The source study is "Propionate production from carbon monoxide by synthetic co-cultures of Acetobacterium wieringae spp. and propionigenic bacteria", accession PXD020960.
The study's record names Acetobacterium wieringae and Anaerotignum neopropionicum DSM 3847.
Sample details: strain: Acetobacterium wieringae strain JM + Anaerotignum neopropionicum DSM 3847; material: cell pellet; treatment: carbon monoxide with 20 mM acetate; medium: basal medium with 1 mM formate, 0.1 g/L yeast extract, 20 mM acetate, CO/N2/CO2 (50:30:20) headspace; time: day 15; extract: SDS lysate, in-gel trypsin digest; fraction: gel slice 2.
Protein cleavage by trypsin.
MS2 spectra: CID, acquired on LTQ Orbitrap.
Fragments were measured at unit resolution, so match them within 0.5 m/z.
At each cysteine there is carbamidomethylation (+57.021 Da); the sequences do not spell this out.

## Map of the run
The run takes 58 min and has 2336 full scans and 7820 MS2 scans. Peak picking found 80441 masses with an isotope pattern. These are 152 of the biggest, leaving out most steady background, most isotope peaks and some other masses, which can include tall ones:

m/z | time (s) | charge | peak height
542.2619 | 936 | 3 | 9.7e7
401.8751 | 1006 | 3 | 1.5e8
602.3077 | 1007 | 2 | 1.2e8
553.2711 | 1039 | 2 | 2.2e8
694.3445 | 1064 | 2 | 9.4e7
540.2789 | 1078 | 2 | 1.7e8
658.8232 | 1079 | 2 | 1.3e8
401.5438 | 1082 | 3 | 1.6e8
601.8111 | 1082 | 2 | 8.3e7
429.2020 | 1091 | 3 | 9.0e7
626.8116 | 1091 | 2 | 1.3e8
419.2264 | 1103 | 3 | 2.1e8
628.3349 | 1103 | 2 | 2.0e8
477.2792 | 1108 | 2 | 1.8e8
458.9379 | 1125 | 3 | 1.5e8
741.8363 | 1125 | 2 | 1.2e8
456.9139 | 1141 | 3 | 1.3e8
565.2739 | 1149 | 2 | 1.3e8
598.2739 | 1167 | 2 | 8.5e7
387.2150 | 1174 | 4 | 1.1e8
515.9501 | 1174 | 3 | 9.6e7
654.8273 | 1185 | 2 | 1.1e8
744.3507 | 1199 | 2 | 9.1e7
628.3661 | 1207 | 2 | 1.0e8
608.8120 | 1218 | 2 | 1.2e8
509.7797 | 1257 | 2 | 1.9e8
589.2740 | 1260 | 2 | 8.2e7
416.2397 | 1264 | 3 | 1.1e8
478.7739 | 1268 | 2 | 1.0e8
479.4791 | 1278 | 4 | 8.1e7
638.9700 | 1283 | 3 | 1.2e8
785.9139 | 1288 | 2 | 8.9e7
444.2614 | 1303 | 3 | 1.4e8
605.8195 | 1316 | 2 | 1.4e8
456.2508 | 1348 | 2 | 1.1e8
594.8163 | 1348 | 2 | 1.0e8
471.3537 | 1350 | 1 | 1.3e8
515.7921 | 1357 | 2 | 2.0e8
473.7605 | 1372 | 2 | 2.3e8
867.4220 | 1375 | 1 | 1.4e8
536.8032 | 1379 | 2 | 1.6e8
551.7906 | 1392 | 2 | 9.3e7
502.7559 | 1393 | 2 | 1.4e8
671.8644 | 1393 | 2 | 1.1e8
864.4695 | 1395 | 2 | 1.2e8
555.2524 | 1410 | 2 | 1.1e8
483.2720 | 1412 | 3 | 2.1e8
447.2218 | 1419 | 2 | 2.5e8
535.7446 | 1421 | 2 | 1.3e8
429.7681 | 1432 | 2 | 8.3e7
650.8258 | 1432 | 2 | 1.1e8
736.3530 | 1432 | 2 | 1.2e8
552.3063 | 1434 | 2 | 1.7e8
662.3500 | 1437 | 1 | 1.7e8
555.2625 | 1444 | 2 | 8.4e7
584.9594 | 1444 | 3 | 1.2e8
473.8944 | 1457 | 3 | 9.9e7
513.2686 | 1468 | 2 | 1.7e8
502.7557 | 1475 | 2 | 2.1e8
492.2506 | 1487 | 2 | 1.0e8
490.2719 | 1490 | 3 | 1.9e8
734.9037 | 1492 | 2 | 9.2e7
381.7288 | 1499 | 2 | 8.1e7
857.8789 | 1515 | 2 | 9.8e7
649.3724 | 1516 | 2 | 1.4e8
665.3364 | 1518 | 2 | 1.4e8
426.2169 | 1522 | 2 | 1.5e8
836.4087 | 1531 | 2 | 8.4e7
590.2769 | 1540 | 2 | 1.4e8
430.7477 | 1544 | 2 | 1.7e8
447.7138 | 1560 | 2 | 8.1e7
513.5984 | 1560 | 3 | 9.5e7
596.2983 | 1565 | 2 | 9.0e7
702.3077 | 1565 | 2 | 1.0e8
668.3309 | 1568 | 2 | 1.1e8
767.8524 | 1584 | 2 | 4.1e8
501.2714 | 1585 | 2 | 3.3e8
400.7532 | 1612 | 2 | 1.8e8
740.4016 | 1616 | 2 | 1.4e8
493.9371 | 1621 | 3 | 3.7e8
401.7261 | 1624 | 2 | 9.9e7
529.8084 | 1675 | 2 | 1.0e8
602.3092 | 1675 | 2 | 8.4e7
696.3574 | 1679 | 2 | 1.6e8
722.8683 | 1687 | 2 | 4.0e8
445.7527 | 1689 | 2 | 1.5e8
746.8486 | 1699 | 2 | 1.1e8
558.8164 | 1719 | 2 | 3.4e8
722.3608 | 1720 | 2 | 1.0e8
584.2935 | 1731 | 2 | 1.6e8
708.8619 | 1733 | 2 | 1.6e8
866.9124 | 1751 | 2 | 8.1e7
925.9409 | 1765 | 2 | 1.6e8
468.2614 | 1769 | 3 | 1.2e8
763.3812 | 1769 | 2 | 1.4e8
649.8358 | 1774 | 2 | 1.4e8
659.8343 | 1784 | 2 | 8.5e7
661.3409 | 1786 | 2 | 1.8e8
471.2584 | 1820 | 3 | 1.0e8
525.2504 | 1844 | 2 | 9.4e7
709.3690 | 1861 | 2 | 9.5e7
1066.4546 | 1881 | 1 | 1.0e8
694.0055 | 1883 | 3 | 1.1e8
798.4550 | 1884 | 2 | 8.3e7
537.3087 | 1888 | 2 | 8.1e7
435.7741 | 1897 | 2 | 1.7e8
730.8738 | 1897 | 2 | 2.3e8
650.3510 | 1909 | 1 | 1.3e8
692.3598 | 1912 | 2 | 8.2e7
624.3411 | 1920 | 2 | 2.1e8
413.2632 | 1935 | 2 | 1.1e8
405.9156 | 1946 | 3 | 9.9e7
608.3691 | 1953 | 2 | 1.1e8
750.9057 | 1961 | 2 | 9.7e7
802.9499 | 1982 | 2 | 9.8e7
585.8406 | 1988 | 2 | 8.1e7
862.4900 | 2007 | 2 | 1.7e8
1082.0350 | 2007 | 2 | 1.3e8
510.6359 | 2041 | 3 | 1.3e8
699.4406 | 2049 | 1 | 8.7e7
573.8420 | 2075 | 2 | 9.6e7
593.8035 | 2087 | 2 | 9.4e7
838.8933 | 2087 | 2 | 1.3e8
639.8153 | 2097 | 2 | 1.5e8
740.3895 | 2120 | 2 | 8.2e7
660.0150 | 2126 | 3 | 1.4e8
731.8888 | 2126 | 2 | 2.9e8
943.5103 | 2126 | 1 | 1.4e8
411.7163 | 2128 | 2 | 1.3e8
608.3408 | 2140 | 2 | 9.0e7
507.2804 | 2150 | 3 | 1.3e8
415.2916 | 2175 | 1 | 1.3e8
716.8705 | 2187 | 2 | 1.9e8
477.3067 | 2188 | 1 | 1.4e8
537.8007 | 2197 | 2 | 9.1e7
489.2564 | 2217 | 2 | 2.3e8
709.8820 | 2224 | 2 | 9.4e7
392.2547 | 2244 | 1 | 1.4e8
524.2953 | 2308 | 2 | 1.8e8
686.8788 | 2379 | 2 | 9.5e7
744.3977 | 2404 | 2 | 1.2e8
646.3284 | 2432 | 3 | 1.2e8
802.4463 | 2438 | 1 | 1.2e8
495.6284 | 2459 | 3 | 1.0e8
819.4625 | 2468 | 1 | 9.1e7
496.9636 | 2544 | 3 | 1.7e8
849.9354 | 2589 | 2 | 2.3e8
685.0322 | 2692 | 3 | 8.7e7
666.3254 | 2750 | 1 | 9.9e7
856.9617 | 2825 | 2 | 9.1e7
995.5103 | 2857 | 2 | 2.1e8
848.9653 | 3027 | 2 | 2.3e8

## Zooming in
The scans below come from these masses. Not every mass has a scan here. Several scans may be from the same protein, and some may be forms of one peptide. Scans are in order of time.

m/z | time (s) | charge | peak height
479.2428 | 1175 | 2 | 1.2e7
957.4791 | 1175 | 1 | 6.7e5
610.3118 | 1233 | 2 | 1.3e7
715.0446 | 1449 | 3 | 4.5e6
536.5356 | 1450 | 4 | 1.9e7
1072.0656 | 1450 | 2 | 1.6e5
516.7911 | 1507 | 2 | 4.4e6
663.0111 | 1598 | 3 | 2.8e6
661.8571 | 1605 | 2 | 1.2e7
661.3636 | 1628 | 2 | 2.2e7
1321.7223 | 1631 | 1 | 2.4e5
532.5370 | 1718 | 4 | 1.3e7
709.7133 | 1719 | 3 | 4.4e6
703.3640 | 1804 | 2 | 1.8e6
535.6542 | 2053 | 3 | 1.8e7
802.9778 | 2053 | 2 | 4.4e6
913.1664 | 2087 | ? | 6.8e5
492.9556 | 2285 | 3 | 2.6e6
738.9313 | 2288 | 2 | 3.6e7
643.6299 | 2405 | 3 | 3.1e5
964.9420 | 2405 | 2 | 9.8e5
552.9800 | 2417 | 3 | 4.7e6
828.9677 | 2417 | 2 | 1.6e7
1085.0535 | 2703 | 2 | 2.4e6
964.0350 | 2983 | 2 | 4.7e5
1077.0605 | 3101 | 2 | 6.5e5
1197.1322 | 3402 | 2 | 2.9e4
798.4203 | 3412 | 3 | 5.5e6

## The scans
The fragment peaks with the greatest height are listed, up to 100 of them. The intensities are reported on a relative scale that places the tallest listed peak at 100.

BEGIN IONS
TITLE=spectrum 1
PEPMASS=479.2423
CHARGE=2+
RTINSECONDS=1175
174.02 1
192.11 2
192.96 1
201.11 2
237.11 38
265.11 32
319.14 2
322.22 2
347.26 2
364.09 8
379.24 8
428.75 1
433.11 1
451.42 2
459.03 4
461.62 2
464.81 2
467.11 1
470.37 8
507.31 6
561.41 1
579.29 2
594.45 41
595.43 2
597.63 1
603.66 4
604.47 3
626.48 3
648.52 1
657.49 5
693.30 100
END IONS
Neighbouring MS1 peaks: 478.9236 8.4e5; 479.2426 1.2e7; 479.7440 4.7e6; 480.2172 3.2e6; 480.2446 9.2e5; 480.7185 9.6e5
First choice: TYVSQGFR
Reliability: very strong, 99%
Matched peaks:
* 322.22 = y2
* 379.24 = y3
* 507.31 = y4
* 594.45 = y5
* 693.30 = y6
* 265.11 = b2
* 364.09 = b3
* 451.42 = b4
* 237.11 = a2
* 470.37 = p-H2O++
* 595.43 = y5 iso1

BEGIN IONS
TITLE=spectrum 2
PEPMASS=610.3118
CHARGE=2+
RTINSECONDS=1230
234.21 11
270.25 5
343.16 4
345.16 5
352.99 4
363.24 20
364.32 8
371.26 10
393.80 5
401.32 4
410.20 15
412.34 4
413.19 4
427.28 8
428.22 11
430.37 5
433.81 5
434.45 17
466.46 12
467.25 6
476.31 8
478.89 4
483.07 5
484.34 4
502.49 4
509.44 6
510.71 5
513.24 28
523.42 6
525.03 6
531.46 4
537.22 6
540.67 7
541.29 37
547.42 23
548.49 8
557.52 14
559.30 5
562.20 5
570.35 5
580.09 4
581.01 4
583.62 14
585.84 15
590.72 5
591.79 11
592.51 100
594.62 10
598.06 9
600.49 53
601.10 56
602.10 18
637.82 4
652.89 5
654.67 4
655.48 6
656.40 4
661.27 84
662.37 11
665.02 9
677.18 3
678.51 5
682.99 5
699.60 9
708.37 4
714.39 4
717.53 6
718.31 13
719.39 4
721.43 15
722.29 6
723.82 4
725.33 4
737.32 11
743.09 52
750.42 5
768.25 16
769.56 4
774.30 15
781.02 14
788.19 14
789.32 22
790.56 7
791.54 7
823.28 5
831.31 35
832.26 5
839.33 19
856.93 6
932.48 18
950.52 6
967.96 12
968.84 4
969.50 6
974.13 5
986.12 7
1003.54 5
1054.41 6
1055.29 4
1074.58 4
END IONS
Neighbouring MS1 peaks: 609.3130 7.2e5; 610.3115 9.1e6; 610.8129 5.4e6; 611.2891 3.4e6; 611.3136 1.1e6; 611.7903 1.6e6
First choice: ESATGINLAESK
Reliability: very strong, 99%
Matched peaks:
* 234.21 = y2
* 363.24 = y3
* 434.45 = y4
* 547.42 = y5
* 661.27 = y6
* 774.30 = y7
* 831.31 = y8
* 932.48 = y9
* 1003.54 = y10
* 559.30 = b6
* 345.16 = y3-H2O
* 371.26 = b4-H2O
* 428.22 = b5-H2O
* 541.29 = b6-H2O
* 768.25 = b8-H2O
* 839.33 = b9-H2O
* 969.50 = b10-NH3
* 601.10 = p-H2O++
* 548.49 = y5 iso1
* 662.37 = y6 iso1
* 832.26 = y8 iso1

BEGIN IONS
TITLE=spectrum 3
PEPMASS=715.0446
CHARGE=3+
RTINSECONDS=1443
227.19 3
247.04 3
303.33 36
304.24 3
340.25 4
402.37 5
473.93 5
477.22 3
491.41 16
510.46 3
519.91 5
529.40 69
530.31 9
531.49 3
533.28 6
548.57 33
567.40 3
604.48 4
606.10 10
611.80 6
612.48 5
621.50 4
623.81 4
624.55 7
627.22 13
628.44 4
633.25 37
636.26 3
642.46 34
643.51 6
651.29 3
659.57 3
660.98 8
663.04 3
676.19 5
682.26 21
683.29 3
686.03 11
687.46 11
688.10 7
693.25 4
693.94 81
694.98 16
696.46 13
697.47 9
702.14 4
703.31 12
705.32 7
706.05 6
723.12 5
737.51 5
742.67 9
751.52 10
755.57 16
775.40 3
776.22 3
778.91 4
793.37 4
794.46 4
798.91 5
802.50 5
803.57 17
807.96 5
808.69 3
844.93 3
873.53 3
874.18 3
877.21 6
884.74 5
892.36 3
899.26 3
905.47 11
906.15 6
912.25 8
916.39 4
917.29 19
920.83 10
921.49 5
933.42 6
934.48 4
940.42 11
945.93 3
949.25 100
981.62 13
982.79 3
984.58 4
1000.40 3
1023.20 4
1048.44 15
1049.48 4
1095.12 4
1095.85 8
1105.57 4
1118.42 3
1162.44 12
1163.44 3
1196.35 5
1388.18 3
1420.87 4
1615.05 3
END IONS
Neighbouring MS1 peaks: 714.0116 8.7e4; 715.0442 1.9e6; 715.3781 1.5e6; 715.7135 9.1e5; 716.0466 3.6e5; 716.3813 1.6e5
First choice: VFSGM[Oxidation]GKPIDGGPEIIPEKR
Reliability: very strong, 99%
Matched peaks:
* 303.33 = y2
* 529.40 = y4
* 642.46 = y5
* 755.57 = y6
* 981.62 = y8
* 491.41 = y8++
* 548.57 = y10++
* 606.10 = y11++
* 1420.87 = y13
* 803.57 = y15++
* 877.21 = y16++
* 949.25 = y18++
* 633.25 = y18+++
* 682.26 = y19+++
* 1048.44 = b10
* 1105.57 = b11
* 751.52 = b15++
* 807.96 = b16++
* 920.83 = b18++
* 737.51 = y6-H2O
* 627.22 = y18-H2O+++
* 802.50 = b8-H2O
* 686.03 = b14-H2O++
* 742.67 = b15-H2O++
* 905.47 = y17++ or a9
* 530.31 = y4 iso1
* 643.51 = y5 iso1
* 982.79 = y8 iso1
* 1049.48 = b10 iso1

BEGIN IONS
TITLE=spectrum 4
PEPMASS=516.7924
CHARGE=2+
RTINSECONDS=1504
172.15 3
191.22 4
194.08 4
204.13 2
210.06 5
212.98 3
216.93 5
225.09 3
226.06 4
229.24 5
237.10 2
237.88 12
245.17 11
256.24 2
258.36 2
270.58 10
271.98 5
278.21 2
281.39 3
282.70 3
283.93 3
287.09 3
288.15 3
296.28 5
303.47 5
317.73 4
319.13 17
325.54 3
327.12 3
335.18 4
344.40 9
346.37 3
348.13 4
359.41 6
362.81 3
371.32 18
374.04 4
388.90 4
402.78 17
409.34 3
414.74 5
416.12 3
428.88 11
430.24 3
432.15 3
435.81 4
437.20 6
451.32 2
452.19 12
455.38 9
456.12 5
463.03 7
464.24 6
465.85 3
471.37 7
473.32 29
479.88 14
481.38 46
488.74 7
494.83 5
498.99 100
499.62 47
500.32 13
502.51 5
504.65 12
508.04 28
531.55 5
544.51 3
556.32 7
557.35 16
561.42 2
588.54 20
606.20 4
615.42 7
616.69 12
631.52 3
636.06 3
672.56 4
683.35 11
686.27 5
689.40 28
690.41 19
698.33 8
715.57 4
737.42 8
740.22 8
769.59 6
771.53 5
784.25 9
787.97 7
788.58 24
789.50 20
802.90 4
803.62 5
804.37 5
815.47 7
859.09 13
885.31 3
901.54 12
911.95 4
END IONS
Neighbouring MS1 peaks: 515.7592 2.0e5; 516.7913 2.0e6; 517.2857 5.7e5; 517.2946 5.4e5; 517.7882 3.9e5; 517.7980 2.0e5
First choice: MLVTGVEGVK
Reliability: very strong, 99%
Matched peaks:
* 689.40 = y7
* 788.58 = y8
* 901.54 = y9
* 245.17 = b2
* 229.24 = y2-NH3
* 508.04 = p-H2O++

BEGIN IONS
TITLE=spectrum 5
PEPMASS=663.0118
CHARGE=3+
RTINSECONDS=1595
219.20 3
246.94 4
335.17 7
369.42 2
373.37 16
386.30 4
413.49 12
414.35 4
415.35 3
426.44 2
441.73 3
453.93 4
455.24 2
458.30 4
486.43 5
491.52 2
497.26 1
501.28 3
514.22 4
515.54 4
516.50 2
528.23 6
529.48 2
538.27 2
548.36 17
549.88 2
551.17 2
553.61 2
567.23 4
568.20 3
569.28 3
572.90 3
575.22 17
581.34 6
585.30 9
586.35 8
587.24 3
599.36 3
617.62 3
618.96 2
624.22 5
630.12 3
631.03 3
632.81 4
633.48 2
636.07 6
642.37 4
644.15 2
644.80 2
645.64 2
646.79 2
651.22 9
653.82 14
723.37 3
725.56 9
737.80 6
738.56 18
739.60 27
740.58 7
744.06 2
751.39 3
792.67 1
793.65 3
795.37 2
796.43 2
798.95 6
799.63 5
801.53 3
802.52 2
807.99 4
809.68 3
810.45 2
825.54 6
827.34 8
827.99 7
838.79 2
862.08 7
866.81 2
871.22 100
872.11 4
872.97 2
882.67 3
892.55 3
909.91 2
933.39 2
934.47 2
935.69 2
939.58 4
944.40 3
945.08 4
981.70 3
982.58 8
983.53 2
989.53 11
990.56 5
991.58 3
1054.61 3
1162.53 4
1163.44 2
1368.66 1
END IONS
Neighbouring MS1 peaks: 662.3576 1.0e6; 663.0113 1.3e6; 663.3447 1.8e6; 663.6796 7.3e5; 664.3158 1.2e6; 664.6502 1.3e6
Against scan 3, the neutral mass is about 156.10 Da lighter. Recurring here: that scan's b15++ and b16++. Shifted by that mass, divided by the ion's charge: that scan's y4 to 373.37 (y3 here), y5 to 486.43 (y4 here), y6 to 599.36 (y5 here), y8 to 825.54 (y7 here), y8++ to 413.49 (y7++ here).
First choice: VFSGM[Oxidation]GKPIDGGPEIIPEK
Reliability: very strong, 99%
Matched peaks:
* 373.37 = y3
* 486.43 = y4
* 599.36 = y5
* 825.54 = y7
* 413.49 = y7++
* 939.58 = y9
* 1054.61 = y10
* 632.81 = y12++
* 725.56 = y14++
* 827.34 = y16++
* 871.22 = y17++
* 538.27 = b5
* 723.37 = b7
* 1162.53 = b12
* 751.39 = b15++
* 807.99 = b16++
* 219.20 = a2
* 575.22 = y11-H2O++ or y17-H2O+++
* 1163.44 = b12 iso1

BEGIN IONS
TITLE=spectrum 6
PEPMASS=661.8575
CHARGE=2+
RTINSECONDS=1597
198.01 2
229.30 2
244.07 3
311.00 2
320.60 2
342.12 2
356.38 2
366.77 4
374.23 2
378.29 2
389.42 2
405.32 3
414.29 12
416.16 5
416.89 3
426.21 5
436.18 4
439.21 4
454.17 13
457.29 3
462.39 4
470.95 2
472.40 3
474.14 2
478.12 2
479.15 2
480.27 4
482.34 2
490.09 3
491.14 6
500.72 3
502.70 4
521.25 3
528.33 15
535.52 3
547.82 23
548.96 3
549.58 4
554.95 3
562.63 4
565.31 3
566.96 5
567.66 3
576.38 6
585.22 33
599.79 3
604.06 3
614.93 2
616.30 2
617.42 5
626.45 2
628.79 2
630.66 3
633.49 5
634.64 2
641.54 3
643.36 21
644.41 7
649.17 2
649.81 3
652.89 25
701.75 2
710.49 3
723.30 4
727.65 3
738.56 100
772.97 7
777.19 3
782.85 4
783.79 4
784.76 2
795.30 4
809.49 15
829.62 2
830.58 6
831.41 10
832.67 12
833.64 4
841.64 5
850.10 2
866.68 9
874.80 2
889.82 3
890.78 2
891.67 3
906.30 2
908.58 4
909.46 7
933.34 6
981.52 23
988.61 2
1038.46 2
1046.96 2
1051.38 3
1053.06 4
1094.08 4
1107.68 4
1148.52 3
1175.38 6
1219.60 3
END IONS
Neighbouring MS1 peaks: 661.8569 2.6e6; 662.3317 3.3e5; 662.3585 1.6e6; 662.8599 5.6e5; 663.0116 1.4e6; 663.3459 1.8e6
First choice: LDIN[Deamidated]GAPINPAAR
Reliability: very strong, 99%
Matched peaks:
* 414.29 = y4
* 528.33 = y5
* 738.56 = y7
* 809.49 = y8
* 866.68 = y9
* 981.52 = y10
* 547.82 = y11++
* 457.29 = b4
* 585.22 = b6
* 909.46 = b9
* 439.21 = b4-H2O
* 988.61 = b10-H2O
* 652.89 = p-H2O++

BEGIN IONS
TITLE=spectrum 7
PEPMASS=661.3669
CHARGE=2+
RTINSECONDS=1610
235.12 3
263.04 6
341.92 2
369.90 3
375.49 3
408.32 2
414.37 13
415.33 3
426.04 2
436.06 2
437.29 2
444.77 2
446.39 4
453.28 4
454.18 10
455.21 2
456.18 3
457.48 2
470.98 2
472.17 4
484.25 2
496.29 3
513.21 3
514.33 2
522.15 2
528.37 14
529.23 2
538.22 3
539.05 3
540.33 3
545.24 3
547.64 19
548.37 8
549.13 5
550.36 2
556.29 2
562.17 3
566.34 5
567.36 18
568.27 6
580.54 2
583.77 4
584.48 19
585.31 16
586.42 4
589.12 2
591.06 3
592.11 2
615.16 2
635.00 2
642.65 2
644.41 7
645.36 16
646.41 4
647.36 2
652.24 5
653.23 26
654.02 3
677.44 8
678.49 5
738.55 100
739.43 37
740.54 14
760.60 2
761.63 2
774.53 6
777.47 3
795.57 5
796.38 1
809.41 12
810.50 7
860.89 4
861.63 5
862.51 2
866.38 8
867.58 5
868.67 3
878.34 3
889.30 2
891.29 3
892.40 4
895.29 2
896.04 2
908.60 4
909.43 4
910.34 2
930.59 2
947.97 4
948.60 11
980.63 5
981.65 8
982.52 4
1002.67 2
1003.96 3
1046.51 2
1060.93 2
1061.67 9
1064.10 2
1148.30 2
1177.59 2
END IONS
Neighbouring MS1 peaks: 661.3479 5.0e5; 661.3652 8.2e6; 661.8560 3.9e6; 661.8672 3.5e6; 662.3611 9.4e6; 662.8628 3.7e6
Against scan 6, this peptide measures about 0.98 Da lighter. Recurring here: scan 6's y4, y5, y7, y8 and y11++.
First choice: LDINGAPINPAAR
Reliability: very strong, 99%
Matched peaks:
* 414.37 = y4
* 528.37 = y5
* 738.55 = y7
* 809.41 = y8
* 980.63 = y10
* 547.64 = y11++
* 584.48 = b6
* 908.60 = b9
* 496.29 = b5-NH3
* 566.34 = b6-H2O
* 567.36 = b6-NH3
* 777.47 = b8-NH3
* 653.23 = p-NH3++
* 415.33 = y4 iso1
* 529.23 = y5 iso1
* 568.27 = b6-NH3 iso1
* 739.43 = y7 iso1
* 810.50 = y8 iso1

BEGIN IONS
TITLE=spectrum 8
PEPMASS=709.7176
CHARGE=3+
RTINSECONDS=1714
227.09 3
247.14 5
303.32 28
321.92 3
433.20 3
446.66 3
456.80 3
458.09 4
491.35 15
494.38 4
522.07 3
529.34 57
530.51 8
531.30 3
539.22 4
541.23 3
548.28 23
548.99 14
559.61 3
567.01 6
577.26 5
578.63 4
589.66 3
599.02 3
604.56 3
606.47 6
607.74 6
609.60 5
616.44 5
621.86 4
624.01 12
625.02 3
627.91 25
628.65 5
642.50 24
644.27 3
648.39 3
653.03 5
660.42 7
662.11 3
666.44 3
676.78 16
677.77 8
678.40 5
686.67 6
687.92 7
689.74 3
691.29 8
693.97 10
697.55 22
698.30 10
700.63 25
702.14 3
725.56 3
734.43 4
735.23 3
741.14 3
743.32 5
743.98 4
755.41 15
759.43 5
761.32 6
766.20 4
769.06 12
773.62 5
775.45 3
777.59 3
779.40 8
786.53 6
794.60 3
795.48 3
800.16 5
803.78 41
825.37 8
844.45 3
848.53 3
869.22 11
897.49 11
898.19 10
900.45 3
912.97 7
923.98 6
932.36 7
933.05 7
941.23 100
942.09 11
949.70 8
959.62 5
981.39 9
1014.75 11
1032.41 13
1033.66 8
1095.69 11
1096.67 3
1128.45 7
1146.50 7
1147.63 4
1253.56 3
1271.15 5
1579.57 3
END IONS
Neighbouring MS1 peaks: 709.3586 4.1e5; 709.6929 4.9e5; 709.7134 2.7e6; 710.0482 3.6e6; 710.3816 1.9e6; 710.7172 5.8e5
Compared with scan 3, this peptide measures about 15.98 Da lighter. Shared peaks include that scan's y2, y4, y5, y6, y8, y8++, y10++ and y15++. Shifted by that mass, divided by the ion's charge: that scan's b10 to 1032.41, b16++ to 800.16, b18++ to 912.97, y16++ to 869.22, y18++ to 941.23.
First choice: VFSGMGKPIDGGPEIIPEKR
Reliability: very strong, 99%
Matched peaks:
* 303.32 = y2
* 529.34 = y4
* 642.50 = y5
* 755.41 = y6
* 981.39 = y8
* 491.35 = y8++
* 1095.69 = y10
* 548.28 = y10++
* 803.78 = y15++
* 869.22 = y16++
* 897.49 = y17++
* 941.23 = y18++
* 627.91 = y18+++
* 1014.75 = y19++
* 676.78 = y19+++
* 247.14 = b2
* 1032.41 = b10
* 1146.50 = b12
* 800.16 = b16++
* 848.53 = b17++
* 912.97 = b18++
* 900.45 = b9-NH3
* 530.51 = y4 iso1
* 1096.67 = y10 iso1
* 1147.63 = b12 iso1

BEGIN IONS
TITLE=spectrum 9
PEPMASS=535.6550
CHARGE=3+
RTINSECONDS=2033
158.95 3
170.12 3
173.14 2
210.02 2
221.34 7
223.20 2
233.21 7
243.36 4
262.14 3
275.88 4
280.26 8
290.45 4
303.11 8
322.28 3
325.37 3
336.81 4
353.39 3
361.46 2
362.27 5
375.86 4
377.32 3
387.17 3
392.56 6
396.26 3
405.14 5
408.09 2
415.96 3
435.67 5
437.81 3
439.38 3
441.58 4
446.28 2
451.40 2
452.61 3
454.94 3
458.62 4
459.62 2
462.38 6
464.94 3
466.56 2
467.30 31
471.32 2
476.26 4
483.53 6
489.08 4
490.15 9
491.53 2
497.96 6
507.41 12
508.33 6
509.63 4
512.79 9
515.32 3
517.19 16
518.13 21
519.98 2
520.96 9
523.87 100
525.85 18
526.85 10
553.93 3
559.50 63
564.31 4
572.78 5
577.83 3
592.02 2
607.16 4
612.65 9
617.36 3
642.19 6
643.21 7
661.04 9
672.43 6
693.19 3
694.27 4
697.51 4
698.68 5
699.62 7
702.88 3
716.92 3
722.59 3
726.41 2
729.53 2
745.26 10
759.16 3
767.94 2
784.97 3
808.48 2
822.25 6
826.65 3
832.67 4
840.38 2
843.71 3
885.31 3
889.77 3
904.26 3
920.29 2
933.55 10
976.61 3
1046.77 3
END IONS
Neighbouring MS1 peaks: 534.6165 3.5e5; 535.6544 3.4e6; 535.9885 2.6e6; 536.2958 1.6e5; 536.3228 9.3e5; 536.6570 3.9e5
First choice: KGVQPPINVLPSLSR
Reliability: very strong, 98%
Matched peaks:
* 262.14 = y2
* 462.38 = y4
* 559.50 = y5
* 661.04 = y12++
* 933.55 = b9
* 467.30 = b9++
* 1046.77 = b10
* 523.87 = b10++

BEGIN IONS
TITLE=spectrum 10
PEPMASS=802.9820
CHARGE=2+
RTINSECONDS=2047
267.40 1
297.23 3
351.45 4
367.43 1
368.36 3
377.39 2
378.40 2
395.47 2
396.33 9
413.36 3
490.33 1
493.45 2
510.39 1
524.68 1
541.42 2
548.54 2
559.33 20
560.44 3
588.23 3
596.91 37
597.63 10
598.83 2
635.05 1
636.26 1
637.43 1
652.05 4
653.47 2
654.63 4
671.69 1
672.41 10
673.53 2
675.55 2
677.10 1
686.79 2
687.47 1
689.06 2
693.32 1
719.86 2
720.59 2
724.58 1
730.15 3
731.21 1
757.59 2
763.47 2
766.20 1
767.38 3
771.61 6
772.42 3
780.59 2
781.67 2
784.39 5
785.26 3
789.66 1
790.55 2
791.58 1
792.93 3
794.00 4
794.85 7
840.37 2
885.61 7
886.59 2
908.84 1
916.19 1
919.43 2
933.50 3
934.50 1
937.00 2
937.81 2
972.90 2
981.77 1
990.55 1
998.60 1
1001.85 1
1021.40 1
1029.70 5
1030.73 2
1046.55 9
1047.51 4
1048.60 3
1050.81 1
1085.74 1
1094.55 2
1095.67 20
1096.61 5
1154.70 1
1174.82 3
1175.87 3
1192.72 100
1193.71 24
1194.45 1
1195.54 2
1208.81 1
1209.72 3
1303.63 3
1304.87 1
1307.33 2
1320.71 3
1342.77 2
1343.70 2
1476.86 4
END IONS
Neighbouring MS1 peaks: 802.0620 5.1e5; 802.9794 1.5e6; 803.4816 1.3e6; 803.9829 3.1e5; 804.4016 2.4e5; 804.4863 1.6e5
The same neutral mass as scan 9, in a different charge state and at about the same time. The peaks in common include that scan's b9, b10 and y5.
First choice: KGVQPPINVLPSLSR
Reliability: very strong, 99%
Matched peaks:
* 559.33 = y5
* 672.41 = y6
* 771.61 = y7
* 885.61 = y8
* 1095.67 = y10
* 1192.72 = y11
* 596.91 = y11++
* 1320.71 = y12
* 1476.86 = y14
* 413.36 = b4
* 933.50 = b9
* 1046.55 = b10
* 1174.82 = y11-H2O
* 396.33 = b4-NH3
* 1029.70 = b10-NH3
* 794.00 = p-H2O++
* 560.44 = y5 iso1
* 673.53 = y6 iso1
* 772.42 = y7 iso1
* 886.59 = y8 iso1
* 934.50 = b9 iso1
* 1030.73 = b10-NH3 iso1
* 1047.51 = b10 iso1
* 1096.61 = y10 iso1
* 1175.87 = y11-H2O iso1
* 1193.71 = y11 iso1

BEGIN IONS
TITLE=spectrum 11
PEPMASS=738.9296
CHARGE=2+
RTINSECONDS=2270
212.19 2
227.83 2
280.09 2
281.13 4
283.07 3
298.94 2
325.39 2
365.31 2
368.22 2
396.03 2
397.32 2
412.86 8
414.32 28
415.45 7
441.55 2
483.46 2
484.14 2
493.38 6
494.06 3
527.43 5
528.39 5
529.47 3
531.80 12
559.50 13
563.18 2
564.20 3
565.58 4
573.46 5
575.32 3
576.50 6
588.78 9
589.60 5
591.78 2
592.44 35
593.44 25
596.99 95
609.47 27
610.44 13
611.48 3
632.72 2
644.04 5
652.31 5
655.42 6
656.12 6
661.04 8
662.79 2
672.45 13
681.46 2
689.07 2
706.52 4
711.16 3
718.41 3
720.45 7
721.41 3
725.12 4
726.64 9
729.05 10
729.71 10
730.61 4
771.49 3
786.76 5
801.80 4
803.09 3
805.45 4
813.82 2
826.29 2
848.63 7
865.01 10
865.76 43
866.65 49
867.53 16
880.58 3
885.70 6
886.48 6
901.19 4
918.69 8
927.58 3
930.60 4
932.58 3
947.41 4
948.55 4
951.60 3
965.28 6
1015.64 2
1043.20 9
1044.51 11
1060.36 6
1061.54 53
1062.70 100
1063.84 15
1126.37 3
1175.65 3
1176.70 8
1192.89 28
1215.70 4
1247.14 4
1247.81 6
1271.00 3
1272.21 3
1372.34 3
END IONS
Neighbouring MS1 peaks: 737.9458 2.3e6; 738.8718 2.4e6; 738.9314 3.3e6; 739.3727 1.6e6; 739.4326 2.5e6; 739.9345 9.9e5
Relative to scan 9, this peptide measures about 128.10 Da lighter. Shared peaks include that scan's y5 and y12++. Shifted by that mass: that scan's b9 to 805.45 (b8 here), b10 to 918.69 (b9 here).
First choice: GVQPPINVLPSLSR
Reliability: very strong, 99%
Matched peaks:
* 559.50 = y5
* 672.45 = y6
* 771.49 = y7
* 885.70 = y8
* 1192.89 = y11
* 596.99 = y11++
* 661.04 = y12++
* 592.44 = b6
* 706.52 = b7
* 805.45 = b8
* 918.69 = b9
* 1015.64 = b10
* 1215.70 = b12
* 365.31 = b4-NH3
* 575.32 = b6-NH3

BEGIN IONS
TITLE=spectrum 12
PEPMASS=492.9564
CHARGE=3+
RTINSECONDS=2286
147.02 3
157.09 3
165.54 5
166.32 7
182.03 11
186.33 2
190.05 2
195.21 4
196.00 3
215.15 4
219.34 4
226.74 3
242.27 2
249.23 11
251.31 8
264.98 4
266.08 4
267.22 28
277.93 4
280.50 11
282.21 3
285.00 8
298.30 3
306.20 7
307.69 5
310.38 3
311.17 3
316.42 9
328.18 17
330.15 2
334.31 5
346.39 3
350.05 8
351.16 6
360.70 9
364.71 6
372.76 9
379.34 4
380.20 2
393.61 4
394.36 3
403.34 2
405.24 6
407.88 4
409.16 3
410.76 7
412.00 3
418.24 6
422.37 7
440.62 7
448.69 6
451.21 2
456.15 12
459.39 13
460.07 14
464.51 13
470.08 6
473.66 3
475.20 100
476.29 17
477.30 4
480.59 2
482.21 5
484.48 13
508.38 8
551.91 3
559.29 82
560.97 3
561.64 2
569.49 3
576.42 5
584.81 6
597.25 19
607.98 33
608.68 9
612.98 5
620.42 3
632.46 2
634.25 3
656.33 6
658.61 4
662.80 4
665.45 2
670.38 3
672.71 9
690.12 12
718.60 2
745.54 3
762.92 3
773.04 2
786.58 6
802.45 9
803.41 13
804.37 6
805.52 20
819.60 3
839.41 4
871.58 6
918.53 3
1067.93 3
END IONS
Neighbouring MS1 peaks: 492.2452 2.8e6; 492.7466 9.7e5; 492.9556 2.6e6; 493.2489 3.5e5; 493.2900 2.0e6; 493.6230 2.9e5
The same neutral mass as scan 11, in a different charge state and at about the same time. Shared peaks include that scan's b8, b9, y5 and y11++.
First choice: GVQPPINVLPSLSR
Reliability: strong, 90%
Matched peaks:
* 559.29 = y5
* 280.50 = y5++
* 597.25 = y11++
* 805.52 = b8
* 918.53 = b9
* 460.07 = b9++
* 607.98 = b12++
* 267.22 = b3-H2O

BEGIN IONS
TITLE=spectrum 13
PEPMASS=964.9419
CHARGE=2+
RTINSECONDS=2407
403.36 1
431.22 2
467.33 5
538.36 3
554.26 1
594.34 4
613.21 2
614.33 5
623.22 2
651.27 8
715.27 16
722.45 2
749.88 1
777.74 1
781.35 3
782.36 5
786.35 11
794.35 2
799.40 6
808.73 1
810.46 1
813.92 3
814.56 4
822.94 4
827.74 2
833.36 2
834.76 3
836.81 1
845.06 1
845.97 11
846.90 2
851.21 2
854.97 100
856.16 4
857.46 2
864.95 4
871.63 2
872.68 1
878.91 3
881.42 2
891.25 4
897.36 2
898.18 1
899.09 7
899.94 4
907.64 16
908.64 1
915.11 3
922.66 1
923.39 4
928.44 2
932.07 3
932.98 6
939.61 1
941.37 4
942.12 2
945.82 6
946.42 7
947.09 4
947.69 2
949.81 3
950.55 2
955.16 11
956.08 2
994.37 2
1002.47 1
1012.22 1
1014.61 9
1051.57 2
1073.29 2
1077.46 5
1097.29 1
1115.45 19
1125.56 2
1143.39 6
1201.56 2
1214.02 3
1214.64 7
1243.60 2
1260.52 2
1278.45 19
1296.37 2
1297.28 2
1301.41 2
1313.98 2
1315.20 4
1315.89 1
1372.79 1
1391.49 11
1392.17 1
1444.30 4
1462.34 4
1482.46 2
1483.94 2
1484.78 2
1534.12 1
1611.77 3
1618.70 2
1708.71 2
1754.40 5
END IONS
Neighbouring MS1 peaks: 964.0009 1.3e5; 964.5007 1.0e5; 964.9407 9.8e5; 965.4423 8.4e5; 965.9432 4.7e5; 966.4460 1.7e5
First choice: GYPGYLYTDLATM[Oxidation]YER
Reliability: very strong, 99%
Matched peaks:
* 467.33 = y3
* 614.33 = y4
* 715.27 = y5
* 786.35 = y6
* 1014.61 = y8
* 1115.45 = y9
* 1278.45 = y10
* 1391.49 = y11
* 1611.77 = y13
* 854.97 = y14++
* 538.36 = b5
* 651.27 = b6
* 1143.39 = b10
* 1214.64 = b11
* 1260.52 = y10-H2O
* 845.97 = y14-H2O++

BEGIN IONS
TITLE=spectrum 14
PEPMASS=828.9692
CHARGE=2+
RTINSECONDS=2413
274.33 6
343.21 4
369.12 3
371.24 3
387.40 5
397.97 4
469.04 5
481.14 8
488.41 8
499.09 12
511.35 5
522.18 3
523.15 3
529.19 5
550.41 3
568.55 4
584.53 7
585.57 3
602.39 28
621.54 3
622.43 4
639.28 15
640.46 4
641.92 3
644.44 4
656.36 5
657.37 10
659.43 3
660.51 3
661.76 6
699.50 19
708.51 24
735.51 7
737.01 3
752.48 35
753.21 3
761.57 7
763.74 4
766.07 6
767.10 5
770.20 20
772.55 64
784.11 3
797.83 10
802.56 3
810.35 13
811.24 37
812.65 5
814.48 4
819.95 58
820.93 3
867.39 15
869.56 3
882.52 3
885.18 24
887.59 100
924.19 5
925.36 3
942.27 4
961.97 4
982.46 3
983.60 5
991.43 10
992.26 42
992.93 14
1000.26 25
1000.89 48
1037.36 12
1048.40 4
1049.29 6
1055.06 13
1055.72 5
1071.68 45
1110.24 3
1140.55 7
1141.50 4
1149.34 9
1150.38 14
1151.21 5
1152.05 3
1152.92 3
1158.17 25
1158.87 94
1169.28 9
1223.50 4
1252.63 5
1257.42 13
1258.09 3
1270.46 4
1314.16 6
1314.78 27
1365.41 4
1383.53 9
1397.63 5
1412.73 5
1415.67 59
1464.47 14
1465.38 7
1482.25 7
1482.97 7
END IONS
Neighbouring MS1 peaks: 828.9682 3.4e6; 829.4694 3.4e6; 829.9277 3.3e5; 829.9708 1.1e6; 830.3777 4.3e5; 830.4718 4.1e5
First choice: IQTGVSAIDGLNTLVR
Reliability: very strong, 99%
Matched peaks:
* 274.33 = y2
* 387.40 = y3
* 488.41 = y4
* 602.39 = y5
* 772.55 = y7
* 887.59 = y8
* 1000.89 = y9
* 1071.68 = y10
* 1158.87 = y11
* 1314.78 = y13
* 1415.67 = y14
* 708.51 = y14++
* 343.21 = b3
* 499.09 = b5
* 657.37 = b7
* 1055.72 = b11
* 1383.53 = b14
* 1482.97 = b15
* 869.56 = y8-H2O
* 983.60 = y9-NH3
* 699.50 = y14-H2O++
* 639.28 = b7-H2O
* 752.48 = b8-H2O
* 867.39 = b9-H2O
* 1252.63 = b13-H2O
* 819.95 = p-H2O++

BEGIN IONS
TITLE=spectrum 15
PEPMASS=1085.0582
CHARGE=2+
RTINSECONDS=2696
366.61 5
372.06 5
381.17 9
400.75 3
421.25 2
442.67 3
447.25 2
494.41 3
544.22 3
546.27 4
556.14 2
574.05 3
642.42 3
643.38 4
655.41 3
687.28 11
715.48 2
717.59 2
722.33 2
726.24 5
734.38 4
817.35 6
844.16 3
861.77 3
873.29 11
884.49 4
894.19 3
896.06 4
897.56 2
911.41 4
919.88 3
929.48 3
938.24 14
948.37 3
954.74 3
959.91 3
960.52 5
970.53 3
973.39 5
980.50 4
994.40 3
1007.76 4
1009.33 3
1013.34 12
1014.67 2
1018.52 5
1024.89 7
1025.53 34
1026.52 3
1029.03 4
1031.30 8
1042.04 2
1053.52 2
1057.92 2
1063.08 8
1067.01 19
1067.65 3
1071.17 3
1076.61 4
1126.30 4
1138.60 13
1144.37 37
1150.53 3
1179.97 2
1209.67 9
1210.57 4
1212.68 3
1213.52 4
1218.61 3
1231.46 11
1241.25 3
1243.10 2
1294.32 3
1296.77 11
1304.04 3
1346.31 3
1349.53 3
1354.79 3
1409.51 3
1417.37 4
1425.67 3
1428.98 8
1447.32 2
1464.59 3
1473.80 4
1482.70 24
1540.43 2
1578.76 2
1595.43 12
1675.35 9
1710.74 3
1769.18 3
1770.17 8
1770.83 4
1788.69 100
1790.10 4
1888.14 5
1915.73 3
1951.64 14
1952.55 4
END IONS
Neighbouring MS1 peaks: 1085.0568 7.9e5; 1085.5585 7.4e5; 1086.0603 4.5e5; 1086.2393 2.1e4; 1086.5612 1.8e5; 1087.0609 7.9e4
First choice: ELM[Oxidation]AILGESALSDTDLIYAK
Reliability: very strong, 99%
Matched peaks:
* 381.17 = y3
* 722.33 = y6
* 938.24 = y8
* 1025.53 = y9
* 1138.60 = y10
* 1209.67 = y11
* 1296.77 = y12
* 1425.67 = y13
* 1482.70 = y14
* 1595.43 = y15
* 574.05 = b5
* 687.28 = b6
* 873.29 = b8
* 960.52 = b9
* 1031.30 = b10
* 1144.37 = b11
* 1231.46 = b12
* 1788.69 = b17
* 1951.64 = b18
* 1464.59 = y14-H2O
* 372.06 = b3-H2O
* 556.14 = b5-H2O
* 726.24 = b7-H2O
* 1013.34 = b10-H2O
* 1213.52 = b12-H2O
* 1770.83 = b17-H2O
* 546.27 = a5
* 1026.52 = y9 iso1
* 1210.57 = y11 iso1
* 1952.55 = b18 iso1

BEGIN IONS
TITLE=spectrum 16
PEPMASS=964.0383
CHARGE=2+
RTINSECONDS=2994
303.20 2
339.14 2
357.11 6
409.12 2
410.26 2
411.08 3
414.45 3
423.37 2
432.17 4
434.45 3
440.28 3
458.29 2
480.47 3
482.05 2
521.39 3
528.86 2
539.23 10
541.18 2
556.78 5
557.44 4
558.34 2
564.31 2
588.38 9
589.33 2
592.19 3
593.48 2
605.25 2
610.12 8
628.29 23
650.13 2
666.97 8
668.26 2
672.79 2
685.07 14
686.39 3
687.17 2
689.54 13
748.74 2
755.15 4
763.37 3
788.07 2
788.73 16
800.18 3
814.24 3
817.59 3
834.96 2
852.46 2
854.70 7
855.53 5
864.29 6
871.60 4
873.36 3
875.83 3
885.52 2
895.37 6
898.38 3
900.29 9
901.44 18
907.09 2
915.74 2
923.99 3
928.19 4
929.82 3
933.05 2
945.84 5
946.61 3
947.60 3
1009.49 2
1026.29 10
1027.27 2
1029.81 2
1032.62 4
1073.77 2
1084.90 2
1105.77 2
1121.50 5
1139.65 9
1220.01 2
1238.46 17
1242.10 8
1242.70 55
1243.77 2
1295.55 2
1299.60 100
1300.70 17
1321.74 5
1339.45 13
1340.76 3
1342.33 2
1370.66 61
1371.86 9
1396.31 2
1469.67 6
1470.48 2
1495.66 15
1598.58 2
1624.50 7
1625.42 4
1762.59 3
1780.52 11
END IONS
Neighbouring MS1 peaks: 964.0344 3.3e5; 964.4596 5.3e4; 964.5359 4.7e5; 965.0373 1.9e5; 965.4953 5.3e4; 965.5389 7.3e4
Relative to scan 4, the neutral mass is about 894.49 Da heavier. The peaks in common include that scan's y7 and y9. Moved by the same mass: scan 4's b2 to 1139.65 (b11 here).
First choice: SIQEVAGPLMLVTGVEGVK
Reliability: very strong, 99%
Matched peaks:
* 432.17 = y4
* 588.38 = y6
* 689.54 = y7
* 901.44 = y9
* 1032.62 = y10
* 1242.70 = y12
* 1299.60 = y13
* 1370.66 = y14
* 1469.67 = y15
* 458.29 = b4
* 628.29 = b6
* 685.07 = b7
* 895.37 = b9
* 1026.29 = b10
* 1139.65 = b11
* 1238.46 = b12
* 1339.45 = b13
* 1495.66 = b15
* 440.28 = b4-H2O
* 539.23 = b5-H2O
* 610.12 = b6-H2O
* 1009.49 = b10-NH3
* 1121.50 = b11-H2O
* 1321.74 = b13-H2O
* 589.33 = y6 iso1
* 1027.27 = b10 iso1
* 1243.77 = y12 iso1
* 1300.70 = y13 iso1
* 1470.48 = y15 iso1

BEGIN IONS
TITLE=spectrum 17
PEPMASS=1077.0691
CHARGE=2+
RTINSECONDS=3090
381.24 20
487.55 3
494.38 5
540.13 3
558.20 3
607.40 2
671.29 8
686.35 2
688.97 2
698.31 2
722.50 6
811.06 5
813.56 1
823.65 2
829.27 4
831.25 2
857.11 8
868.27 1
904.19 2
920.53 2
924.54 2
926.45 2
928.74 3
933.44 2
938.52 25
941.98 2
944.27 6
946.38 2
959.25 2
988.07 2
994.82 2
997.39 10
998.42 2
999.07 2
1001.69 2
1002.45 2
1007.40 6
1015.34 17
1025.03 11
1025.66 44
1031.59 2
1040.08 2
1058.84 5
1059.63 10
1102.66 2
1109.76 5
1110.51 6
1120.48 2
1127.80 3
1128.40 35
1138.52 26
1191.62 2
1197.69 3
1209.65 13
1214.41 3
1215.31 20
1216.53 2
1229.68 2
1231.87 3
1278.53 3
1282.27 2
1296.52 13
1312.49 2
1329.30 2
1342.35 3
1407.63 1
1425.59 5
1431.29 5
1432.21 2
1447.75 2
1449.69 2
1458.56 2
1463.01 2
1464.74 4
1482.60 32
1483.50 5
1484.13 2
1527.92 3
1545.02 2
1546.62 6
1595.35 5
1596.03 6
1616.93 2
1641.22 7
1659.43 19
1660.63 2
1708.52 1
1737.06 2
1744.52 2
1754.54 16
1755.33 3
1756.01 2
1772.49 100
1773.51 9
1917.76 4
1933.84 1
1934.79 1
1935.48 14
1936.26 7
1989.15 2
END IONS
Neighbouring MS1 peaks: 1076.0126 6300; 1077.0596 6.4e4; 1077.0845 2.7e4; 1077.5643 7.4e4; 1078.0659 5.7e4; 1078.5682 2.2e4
Relative to scan 15, this peptide measures about 15.98 Da lighter. The peaks in common include that scan's y6, y8, y9, y10, y11, y12, y13 and y14. Shifted by that mass: scan 15's b5 to 558.20, b6 to 671.29, b8 to 857.11, b9 to 944.27, b10 to 1015.34.
First choice: ELMAILGESALSDTDLIYAK
Reliability: strong, 90%
Matched peaks:
* 381.24 = y3
* 494.38 = y4
* 607.40 = y5
* 722.50 = y6
* 938.52 = y8
* 1025.66 = y9
* 1138.52 = y10
* 1209.65 = y11
* 1296.52 = y12
* 1425.59 = y13
* 1482.60 = y14
* 558.20 = b5
* 671.29 = b6
* 857.11 = b8
* 944.27 = b9
* 1015.34 = b10
* 1128.40 = b11
* 1215.31 = b12
* 1546.62 = b15
* 1659.43 = b16
* 1772.49 = b17
* 1007.40 = y9-H2O
* 1191.62 = y11-H2O
* 1278.53 = y12-H2O
* 1464.74 = y14-H2O
* 540.13 = b5-H2O
* 926.45 = b9-H2O
* 997.39 = b10-H2O
* 1110.51 = b11-H2O
* 1754.54 = b17-H2O
* 1917.76 = b18-H2O
* 829.27 = a8
* 998.42 = b10-H2O iso1
* 1483.50 = y14 iso1
* 1660.63 = b16 iso1
* 1773.51 = b17 iso1

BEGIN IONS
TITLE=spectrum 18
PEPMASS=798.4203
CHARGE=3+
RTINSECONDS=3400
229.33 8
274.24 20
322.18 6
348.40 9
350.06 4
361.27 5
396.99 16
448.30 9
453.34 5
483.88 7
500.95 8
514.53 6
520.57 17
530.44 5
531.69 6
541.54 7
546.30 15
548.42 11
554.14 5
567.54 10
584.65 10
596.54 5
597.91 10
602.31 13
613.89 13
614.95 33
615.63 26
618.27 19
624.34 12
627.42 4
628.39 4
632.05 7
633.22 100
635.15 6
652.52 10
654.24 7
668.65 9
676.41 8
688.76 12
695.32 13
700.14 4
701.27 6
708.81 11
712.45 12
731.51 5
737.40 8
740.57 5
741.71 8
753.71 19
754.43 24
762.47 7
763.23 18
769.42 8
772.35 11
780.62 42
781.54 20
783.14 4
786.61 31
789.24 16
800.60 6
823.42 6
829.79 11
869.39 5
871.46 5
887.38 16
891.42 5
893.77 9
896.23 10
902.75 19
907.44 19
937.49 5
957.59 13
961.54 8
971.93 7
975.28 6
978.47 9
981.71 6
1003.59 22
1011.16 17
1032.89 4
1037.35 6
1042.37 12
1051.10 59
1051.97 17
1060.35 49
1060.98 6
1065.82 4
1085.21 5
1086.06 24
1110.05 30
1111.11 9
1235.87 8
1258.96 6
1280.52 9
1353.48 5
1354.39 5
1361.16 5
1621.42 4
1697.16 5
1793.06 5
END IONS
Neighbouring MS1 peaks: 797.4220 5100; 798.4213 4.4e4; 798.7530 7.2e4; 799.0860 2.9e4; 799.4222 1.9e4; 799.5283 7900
Compared with scan 14, the neutral mass is about 736.32 Da heavier. The peaks in common include scan 14's y2, y5, y8 and y14++.
First choice: EYPAEFIQTGVSAIDGLNTLVR
Reliability: strong, 90%
Matched peaks:
* 274.24 = y2
* 602.31 = y5
* 887.38 = y8
* 500.95 = y9++
* 708.81 = y14++
* 902.75 = y17++
* 1051.10 = y20++
* 737.40 = b6
* 978.47 = b8
* 618.27 = b11++
* 753.71 = b14++
* 1060.35 = b20++
* 1110.05 = b21++
* 869.39 = y8-H2O
* 961.54 = b8-NH3
* 772.35 = y7 or y15++

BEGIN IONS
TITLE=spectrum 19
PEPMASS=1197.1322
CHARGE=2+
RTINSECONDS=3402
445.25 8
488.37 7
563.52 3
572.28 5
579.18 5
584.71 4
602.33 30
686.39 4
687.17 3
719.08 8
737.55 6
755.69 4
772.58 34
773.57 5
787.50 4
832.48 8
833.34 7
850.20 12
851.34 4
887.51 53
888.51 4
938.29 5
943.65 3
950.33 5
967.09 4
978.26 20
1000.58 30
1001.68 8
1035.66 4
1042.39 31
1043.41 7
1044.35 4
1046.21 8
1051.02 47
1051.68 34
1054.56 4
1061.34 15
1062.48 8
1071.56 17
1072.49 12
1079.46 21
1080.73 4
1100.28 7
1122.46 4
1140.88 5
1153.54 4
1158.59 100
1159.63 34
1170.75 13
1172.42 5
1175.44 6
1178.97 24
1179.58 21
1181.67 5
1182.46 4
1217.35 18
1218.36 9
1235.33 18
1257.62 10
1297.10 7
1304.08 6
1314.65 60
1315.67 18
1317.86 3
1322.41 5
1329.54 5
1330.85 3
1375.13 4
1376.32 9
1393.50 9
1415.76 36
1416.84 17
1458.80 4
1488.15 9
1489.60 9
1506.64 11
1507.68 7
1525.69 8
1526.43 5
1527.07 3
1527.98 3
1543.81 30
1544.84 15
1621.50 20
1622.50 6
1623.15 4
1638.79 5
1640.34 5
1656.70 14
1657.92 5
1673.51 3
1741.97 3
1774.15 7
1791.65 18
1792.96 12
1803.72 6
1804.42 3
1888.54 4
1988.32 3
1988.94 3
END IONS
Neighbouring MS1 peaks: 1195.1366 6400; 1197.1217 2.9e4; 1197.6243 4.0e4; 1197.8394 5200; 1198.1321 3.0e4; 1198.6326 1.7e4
The same neutral mass as scan 18, in a different charge state and at about the same time. Recurring here: scan 18's b8, y5, y8 and y20++.
First choice: EYPAEFIQTGVSAIDGLNTLVR
Reliability: strong, 90%
Matched peaks:
* 488.37 = y4
* 602.33 = y5
* 887.51 = y8
* 1000.58 = y9
* 1071.56 = y10
* 1158.59 = y11
* 1257.62 = y12
* 1314.65 = y13
* 1415.76 = y14
* 1543.81 = y15
* 967.09 = y18++
* 1051.02 = y20++
* 850.20 = b7
* 978.26 = b8
* 1079.46 = b9
* 1393.50 = b13
* 1506.64 = b14
* 1054.56 = y10-NH3
* 1525.69 = y15-H2O
* 1638.79 = y16-H2O
* 572.28 = b5-H2O
* 832.48 = b7-H2O
* 1061.34 = b9-H2O
* 1489.60 = b14-NH3
* 1988.94 = b19-H2O
* 950.33 = a8
* 772.58 = y15++ or y7
* 851.34 = b7 iso1
* 888.51 = y8 iso1
* 1001.68 = y9 iso1
* 1072.49 = y10 iso1
* 1159.63 = y11 iso1
* 1315.67 = y13 iso1
* 1416.84 = y14 iso1
* 1507.68 = b14 iso1
* 1544.84 = y15 iso1

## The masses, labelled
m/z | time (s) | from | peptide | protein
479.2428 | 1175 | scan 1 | TYVSQGFR | ntpB
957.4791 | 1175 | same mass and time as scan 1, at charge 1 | TYVSQGFR | ntpB
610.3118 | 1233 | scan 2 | ESATGINLAESK | ntpB
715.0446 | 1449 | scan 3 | VFSGM[Oxidation]GKPIDGGPEIIPEKR | ntpB
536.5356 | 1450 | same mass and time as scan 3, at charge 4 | VFSGM[Oxidation]GKPIDGGPEIIPEKR | ntpB
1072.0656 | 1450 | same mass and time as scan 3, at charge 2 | VFSGM[Oxidation]GKPIDGGPEIIPEKR | ntpB
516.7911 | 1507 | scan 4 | MLVTGVEGVK | ntpB
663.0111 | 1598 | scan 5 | VFSGM[Oxidation]GKPIDGGPEIIPEK | ntpB
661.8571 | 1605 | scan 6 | LDIN[Deamidated]GAPINPAAR | ntpB
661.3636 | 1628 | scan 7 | LDINGAPINPAAR | ntpB
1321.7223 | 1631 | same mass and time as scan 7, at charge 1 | LDINGAPINPAAR | ntpB
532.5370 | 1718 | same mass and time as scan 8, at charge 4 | VFSGMGKPIDGGPEIIPEKR | ntpB
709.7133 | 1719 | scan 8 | VFSGMGKPIDGGPEIIPEKR | ntpB
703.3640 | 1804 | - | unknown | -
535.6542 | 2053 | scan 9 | KGVQPPINVLPSLSR | ntpB
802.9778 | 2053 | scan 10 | KGVQPPINVLPSLSR | ntpB
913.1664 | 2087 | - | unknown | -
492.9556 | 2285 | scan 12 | GVQPPINVLPSLSR | ntpB
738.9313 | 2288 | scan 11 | GVQPPINVLPSLSR | ntpB
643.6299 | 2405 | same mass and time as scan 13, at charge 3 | GYPGYLYTDLATM[Oxidation]YER | ntpB
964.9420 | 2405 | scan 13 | GYPGYLYTDLATM[Oxidation]YER | ntpB
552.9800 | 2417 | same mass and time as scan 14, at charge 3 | IQTGVSAIDGLNTLVR | ntpB
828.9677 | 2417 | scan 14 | IQTGVSAIDGLNTLVR | ntpB
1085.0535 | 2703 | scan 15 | ELM[Oxidation]AILGESALSDTDLIYAK | ntpB
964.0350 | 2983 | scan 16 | SIQEVAGPLMLVTGVEGVK | ntpB
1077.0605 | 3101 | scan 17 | ELMAILGESALSDTDLIYAK | ntpB
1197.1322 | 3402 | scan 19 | EYPAEFIQTGVSAIDGLNTLVR | ntpB
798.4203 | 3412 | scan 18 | EYPAEFIQTGVSAIDGLNTLVR | ntpB

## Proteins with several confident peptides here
- Scans 1, 2, 3, 4, 5, 6, 7, 8, 9, 10, 11, 12, 13, 14, 15, 16, 17, 18 and 19: 13 peptides of V-type ATP synthase beta chain (ntpB, A0A136WD19, Anaerotignum neopropionicum). These scans cover residues 7-25, 58-69, 89-143, 272-287, 336-350, 384-403 and 411-418 of its 458 residues.